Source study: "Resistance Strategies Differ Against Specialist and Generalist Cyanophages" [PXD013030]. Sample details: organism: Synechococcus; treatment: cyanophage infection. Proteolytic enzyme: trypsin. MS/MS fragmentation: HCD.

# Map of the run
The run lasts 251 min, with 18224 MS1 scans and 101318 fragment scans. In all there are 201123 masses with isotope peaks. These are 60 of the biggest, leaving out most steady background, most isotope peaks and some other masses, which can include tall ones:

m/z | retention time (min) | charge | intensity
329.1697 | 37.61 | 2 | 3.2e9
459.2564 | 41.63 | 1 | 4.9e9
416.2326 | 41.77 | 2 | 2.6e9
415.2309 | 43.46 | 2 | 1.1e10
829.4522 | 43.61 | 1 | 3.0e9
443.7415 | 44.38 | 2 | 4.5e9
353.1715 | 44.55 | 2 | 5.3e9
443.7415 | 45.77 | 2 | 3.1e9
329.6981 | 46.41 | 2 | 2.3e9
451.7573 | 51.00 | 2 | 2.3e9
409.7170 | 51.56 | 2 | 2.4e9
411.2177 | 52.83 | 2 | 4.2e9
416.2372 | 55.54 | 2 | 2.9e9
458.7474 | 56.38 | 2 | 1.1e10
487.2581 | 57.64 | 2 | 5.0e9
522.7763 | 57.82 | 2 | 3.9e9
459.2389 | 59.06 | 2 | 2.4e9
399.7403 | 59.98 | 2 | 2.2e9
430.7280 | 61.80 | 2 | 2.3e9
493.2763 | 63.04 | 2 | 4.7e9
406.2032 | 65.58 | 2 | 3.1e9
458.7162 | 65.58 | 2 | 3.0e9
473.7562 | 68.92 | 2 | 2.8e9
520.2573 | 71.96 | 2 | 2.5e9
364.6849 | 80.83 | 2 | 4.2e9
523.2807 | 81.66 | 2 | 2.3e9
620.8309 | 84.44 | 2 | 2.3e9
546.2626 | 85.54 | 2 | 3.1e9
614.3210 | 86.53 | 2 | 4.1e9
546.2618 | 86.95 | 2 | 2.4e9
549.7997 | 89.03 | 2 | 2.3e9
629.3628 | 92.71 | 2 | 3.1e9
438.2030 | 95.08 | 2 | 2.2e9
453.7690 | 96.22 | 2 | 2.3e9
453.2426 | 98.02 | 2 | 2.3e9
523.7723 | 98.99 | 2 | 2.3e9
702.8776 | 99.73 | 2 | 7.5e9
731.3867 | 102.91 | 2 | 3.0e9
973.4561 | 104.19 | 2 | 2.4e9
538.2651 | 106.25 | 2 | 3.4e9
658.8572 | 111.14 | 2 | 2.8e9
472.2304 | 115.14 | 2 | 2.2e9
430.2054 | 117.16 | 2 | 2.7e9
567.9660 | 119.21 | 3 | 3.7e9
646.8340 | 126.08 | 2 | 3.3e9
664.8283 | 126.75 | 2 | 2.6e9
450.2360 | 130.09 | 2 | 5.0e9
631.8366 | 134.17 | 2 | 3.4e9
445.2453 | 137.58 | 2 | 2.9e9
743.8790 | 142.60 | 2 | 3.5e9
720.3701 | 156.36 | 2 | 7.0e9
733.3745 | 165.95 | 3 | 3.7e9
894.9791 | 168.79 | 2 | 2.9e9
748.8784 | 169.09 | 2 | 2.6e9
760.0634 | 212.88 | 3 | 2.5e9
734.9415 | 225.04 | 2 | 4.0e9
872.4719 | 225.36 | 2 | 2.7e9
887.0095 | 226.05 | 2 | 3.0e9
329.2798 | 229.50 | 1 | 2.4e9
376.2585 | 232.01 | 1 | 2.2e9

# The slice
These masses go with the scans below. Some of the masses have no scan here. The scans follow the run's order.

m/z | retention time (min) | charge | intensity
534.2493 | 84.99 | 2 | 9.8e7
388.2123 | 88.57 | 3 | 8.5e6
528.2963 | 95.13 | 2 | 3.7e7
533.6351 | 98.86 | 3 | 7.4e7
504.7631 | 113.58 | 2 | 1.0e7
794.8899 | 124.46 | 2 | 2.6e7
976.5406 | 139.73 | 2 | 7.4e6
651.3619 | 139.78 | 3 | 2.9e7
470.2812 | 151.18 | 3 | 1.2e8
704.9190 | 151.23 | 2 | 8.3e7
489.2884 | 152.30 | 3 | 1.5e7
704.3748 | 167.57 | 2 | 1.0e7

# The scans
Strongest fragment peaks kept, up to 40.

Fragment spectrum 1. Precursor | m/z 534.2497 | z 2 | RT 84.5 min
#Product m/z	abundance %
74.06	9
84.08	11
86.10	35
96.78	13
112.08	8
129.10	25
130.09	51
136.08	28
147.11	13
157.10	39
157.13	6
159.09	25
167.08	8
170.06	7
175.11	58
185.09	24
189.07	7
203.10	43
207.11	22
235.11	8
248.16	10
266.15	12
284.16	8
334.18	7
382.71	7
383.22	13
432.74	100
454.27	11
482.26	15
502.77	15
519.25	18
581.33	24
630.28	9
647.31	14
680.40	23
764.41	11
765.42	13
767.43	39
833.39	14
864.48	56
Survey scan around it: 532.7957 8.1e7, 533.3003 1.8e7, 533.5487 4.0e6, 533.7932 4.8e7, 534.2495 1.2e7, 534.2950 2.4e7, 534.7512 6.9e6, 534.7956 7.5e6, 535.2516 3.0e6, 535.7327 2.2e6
Interpreted peaks: nothing assigned
Candidates, best first: unknown

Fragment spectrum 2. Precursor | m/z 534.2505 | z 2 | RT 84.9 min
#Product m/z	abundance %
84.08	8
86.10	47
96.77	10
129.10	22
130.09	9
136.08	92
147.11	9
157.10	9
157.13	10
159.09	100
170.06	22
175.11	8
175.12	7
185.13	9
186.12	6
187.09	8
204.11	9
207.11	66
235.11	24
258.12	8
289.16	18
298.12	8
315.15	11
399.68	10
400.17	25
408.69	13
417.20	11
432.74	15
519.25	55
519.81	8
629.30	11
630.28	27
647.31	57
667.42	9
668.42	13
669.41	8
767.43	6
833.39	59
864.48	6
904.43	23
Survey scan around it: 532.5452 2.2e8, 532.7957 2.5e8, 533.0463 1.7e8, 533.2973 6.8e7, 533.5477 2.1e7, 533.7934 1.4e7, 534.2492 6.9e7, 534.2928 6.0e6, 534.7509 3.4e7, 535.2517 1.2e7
Interpreted peaks: nothing assigned
Candidates, best first: no peptide assigned

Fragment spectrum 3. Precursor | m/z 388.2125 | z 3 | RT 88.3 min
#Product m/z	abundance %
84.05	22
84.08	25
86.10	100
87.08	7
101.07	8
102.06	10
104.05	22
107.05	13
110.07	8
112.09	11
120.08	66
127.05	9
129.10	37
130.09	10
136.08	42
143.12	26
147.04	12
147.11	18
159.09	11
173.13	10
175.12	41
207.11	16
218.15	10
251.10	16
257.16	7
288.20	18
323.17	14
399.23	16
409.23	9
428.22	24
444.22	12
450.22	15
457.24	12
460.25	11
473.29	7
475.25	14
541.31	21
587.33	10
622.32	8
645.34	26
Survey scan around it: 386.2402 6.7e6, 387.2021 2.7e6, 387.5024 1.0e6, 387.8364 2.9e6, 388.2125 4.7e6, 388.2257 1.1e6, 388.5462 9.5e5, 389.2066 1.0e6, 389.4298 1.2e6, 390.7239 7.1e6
Interpreted peaks: 147.11 y1, 218.15 y2, 475.25 y4, 622.32 y5, 428.22 b3, 541.31 b4, 130.09 y1-17, 457.24 y4-18, 129.10 a1, 84.05 imm(E-18), 84.08 imm(K-17), 86.10 imm(L/I), 101.07 imm(Q), 102.06 imm(E), 112.09 imm(R-17), 120.08 imm(F)
Candidates, best first:
1. [+57.0215]-VRDLFEQAK	60%
2. VRD[+57.0215]LFEQAK	10%
3. another sequence or form	30%

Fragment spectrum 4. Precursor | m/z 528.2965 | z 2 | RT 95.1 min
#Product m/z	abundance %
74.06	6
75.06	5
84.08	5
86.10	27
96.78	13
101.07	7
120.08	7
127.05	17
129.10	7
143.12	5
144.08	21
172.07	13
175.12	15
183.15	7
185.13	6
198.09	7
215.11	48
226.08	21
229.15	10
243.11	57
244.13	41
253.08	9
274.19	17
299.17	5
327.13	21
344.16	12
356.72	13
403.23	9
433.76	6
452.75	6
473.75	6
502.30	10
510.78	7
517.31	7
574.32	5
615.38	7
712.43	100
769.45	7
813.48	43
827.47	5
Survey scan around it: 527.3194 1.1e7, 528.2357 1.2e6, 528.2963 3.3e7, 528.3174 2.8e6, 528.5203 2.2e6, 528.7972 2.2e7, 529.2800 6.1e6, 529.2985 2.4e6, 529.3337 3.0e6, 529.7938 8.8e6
Interpreted peaks: 175.12 y1, 274.19 y2, 403.23 y3, 502.30 y4, 615.38 y5, 712.43 y6, 356.72 y6^2, 813.48 y7, 172.07 b1, 243.11 b2, 344.16 b3, 433.76 y8-18^2, 226.08 b2-17, 327.13 b3-17, 144.08 a1, 215.11 a2, 74.06 imm(T), 86.10 imm(L/I)
Candidates, best first:
1. [+57.0215]-NATPLVEVR	80%
2. another sequence or form	20%

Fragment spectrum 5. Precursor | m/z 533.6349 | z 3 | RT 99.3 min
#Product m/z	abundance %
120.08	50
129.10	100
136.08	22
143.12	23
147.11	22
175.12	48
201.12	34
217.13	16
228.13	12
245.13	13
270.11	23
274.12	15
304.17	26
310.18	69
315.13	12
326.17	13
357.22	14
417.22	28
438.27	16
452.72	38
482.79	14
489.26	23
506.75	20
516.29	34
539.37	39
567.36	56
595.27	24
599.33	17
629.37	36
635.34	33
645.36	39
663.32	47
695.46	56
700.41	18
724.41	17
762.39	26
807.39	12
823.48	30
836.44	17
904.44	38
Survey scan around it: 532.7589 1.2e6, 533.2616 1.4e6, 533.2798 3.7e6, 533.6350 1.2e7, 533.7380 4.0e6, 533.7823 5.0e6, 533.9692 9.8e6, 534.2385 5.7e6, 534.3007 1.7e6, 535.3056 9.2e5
Interpreted peaks: 147.11 y1, 310.18 y2, 635.34 y5, 807.39 y7, 904.44 y8, 452.72 y8^2, 357.22 b3, 567.36 b5, 695.46 b6, 645.36 b12^2, 129.10 y1-18, 539.37 a5, 270.11 PGD internal, 326.17 DPI internal, 595.27 PGDPID internal, 136.08 imm(Y)
Candidates, best first:
1. RLSPIKPGDPIDYK	99%

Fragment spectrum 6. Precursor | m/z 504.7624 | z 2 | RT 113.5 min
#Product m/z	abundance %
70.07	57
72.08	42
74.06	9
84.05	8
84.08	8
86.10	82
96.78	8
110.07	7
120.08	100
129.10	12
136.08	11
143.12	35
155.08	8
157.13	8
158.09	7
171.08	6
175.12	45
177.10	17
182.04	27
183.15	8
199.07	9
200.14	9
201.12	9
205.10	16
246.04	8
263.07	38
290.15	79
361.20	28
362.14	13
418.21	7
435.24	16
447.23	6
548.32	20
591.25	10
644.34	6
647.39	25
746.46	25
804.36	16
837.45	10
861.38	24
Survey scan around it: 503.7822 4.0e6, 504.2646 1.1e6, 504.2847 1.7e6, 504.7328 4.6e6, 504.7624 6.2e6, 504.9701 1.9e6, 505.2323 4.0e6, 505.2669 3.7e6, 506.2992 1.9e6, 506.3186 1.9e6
Interpreted peaks: 175.12 y1, 435.24 y3, 548.32 y4, 647.39 y5, 746.46 y6, 263.07 b2, 362.14 b3, 158.09 y1-17, 418.21 y3-17, 199.07 b2-64, 70.07 imm(P), 72.08 imm(V), 86.10 imm(L/I), 136.08 imm(Y)
Candidates, best first:
1. DM[+15.9949]VVLPYR	99%

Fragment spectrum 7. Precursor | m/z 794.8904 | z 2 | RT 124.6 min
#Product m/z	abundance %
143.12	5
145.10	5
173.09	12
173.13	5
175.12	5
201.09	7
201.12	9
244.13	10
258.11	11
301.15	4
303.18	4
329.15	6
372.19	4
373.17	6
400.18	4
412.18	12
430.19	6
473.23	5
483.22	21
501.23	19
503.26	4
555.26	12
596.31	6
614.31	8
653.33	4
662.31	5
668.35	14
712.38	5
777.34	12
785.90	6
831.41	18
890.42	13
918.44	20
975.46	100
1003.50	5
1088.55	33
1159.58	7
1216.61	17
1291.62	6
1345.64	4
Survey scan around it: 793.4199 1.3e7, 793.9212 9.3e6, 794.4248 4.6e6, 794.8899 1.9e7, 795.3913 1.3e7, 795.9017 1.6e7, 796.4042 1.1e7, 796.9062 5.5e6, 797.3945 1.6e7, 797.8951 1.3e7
Interpreted peaks: 175.12 y1, 303.18 y3, 1088.55 y10, 1159.58 y11, 1216.61 y12, 1345.64 y13, 173.09 b2, 244.13 b3, 373.17 b4, 430.19 b5, 501.23 b6, 412.18 b5-18, 483.22 b6-18, 145.10 a2, 473.23 a6, 258.11 AEG internal, 329.15 AAEG internal
Candidates, best first:
1. TAAEGAVGS[+27.9949]YIHTGAR	25%
2. TAAEGAVGSYIHT[+27.9949]GAR	10%
3. another sequence or form	65%

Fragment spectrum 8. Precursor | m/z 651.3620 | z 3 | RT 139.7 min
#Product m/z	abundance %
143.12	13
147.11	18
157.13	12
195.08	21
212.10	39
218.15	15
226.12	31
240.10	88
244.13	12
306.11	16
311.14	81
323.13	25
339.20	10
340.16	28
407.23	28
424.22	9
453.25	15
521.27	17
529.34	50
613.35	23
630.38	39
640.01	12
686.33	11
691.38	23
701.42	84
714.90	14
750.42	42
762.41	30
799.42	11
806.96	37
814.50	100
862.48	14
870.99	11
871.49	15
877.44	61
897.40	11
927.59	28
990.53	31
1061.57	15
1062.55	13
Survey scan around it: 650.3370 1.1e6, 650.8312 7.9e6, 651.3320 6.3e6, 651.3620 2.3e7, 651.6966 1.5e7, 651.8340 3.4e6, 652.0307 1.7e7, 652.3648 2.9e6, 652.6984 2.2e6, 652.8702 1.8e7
Interpreted peaks: 147.11 y1, 218.15 y2, 529.34 y5, 630.38 y6, 701.42 y7, 814.50 y8, 927.59 y9, 714.90 y13^2, 750.42 y14^2, 806.96 y15^2, 870.99 y16^2, 613.35 y17^3, 212.10 b2, 340.16 b3, 453.25 b4, 897.40 b8, 862.48 y16-17^2, 195.08 b2-17, 323.13 b3-17, 226.12 PQ internal, 244.13 DK internal, 339.20 PQL internal, 871.49 y16^2 iso1
Candidates, best first:
1. NPQLAEEDKILATPTLAK	99%

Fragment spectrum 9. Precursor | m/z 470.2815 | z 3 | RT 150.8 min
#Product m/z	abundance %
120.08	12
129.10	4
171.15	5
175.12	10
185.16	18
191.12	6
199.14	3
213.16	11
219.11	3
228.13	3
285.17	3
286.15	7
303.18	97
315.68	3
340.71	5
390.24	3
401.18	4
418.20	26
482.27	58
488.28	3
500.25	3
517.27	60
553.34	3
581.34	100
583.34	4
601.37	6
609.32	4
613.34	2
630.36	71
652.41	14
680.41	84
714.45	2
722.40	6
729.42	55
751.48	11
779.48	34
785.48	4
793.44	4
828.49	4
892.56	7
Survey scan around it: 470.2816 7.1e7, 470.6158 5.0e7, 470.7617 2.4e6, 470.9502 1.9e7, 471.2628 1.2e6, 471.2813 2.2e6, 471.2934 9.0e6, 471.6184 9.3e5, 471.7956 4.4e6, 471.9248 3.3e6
Interpreted peaks: 175.12 y1, 303.18 y2, 418.20 y3, 517.27 y4, 630.36 y5, 315.68 y5^2, 729.42 y6, 828.49 y7, 482.27 b4, 581.34 b5, 680.41 b6, 340.71 b6^2, 779.48 b7, 390.24 b7^2, 892.56 b8, 285.17 y2-18, 286.15 y2-17, 401.18 y3-17, 500.25 y4-17, 613.34 y5-17, 553.34 a5, 652.41 a6, 751.48 a7, 171.15 VV-28 internal, 185.16 VL-28 internal, 199.14 VV internal, 213.16 VL internal
Candidates, best first:
1. RLPDVVVLVDQR	99%

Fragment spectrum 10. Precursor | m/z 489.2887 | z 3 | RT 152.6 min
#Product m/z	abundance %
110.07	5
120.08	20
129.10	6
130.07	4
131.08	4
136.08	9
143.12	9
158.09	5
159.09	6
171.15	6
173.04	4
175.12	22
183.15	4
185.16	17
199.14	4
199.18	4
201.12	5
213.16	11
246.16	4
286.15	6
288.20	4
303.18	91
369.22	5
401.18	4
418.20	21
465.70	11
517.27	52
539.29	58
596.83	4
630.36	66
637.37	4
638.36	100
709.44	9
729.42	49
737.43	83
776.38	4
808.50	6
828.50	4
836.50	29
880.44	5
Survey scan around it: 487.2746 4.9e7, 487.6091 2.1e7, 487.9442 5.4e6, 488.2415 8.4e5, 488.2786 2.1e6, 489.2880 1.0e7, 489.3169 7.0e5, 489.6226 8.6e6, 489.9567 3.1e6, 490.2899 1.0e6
Compared with scan 9, the neutral mass is about 57.02 Da heavier. Shared peaks include that scan's y1, y2, y3, y4, y5, y6 and y7. Shifted by that mass, divided by the ion's charge: scan 9's b4 to 539.29, b5 to 638.36, b6 to 737.43, b6^2 to 369.22, b7 to 836.50.
Interpreted peaks: 175.12 y1, 303.18 y2, 418.20 y3, 517.27 y4, 630.36 y5, 729.42 y6, 828.50 y7, 539.29 b4, 638.36 b5, 737.43 b6, 369.22 b6^2, 836.50 b7, 158.09 y1-17, 286.15 y2-17, 401.18 y3-17, 637.37 b11-18^2, 709.44 a6, 171.15 VV-28 internal, 185.16 VL-28 internal, 199.14 VV internal, 213.16 VL internal
Candidates, best first:
1. [+57.0215]-RLPDVVVLVDQR	65%
2. RLPD[+57.0215]VVVLVDQR	5%
3. another sequence or form	30%

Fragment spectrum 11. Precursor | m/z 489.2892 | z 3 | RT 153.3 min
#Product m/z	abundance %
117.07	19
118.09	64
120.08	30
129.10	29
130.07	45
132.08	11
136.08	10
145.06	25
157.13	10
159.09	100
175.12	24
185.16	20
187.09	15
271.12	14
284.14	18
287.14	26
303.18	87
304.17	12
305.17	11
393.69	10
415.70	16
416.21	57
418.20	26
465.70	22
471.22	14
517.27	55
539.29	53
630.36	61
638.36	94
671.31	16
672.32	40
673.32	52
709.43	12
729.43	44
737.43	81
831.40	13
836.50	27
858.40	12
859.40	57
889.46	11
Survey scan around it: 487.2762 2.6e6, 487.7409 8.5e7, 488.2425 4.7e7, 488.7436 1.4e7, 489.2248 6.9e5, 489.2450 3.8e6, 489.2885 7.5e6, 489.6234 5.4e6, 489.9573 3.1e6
Relative to scan 9, the neutral mass is about 57.02 Da heavier. Shared peaks include scan 9's y1, y2, y3, y4, y5 and y6. Shifted by that mass: scan 9's b4 to 539.29, b5 to 638.36, b6 to 737.43, b7 to 836.50.
Interpreted peaks: 175.12 y1, 303.18 y2, 418.20 y3, 517.27 y4, 630.36 y5, 729.43 y6, 539.29 b4, 638.36 b5, 737.43 b6, 836.50 b7, 709.43 a6
Candidates, best first:
1. [+57.0215]-RLPDVVVLVDQR	60%
2. RLPD[+57.0215]VVVLVDQR	10%
3. another sequence or form	30%

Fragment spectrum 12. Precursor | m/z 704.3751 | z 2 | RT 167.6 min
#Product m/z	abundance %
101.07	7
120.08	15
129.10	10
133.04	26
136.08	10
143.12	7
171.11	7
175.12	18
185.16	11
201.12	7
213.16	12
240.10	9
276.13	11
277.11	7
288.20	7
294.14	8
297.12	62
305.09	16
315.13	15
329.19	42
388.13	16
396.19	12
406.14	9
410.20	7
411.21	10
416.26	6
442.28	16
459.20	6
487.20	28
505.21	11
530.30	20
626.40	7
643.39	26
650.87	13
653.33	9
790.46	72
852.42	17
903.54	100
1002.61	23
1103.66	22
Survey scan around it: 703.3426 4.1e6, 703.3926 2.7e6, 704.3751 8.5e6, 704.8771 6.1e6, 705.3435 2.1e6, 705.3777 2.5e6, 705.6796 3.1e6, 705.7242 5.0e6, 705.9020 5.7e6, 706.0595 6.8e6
Interpreted peaks: 175.12 y1, 288.20 y2, 416.26 y3, 530.30 y4, 643.39 y5, 790.46 y6, 903.54 y7, 1002.61 y8, 1103.66 y9, 305.09 b3, 406.14 b4, 505.21 b5, 388.13 b4-18, 487.20 b5-18, 185.16 VI-28 internal, 201.12 TV internal, 213.16 VI internal, 101.07 imm(Q), 120.08 imm(F), 133.04 imm(C(cam))
Candidates, best first:
1. SGC[+57.0215]TVIFLNQLR	99%

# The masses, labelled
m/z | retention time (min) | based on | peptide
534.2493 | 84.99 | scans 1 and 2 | not assigned
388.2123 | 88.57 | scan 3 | [+57.0215]-VRDLFEQAK (uncertain)
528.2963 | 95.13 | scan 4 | [+57.0215]-NATPLVEVR (uncertain)
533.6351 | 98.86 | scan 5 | RLSPIKPGDPIDYK
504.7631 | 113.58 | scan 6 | DM[+15.9949]VVLPYR
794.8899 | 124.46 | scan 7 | TAAEGAVGS[+27.9949]YIHTGAR (only a guess)
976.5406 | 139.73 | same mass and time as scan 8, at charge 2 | NPQLAEEDKILATPTLAK
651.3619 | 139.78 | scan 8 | NPQLAEEDKILATPTLAK
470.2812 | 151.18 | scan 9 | RLPDVVVLVDQR
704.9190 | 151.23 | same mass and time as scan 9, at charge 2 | RLPDVVVLVDQR
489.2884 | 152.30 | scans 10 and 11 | [+57.0215]-RLPDVVVLVDQR (uncertain)
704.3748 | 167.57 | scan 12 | SGC[+57.0215]TVIFLNQLR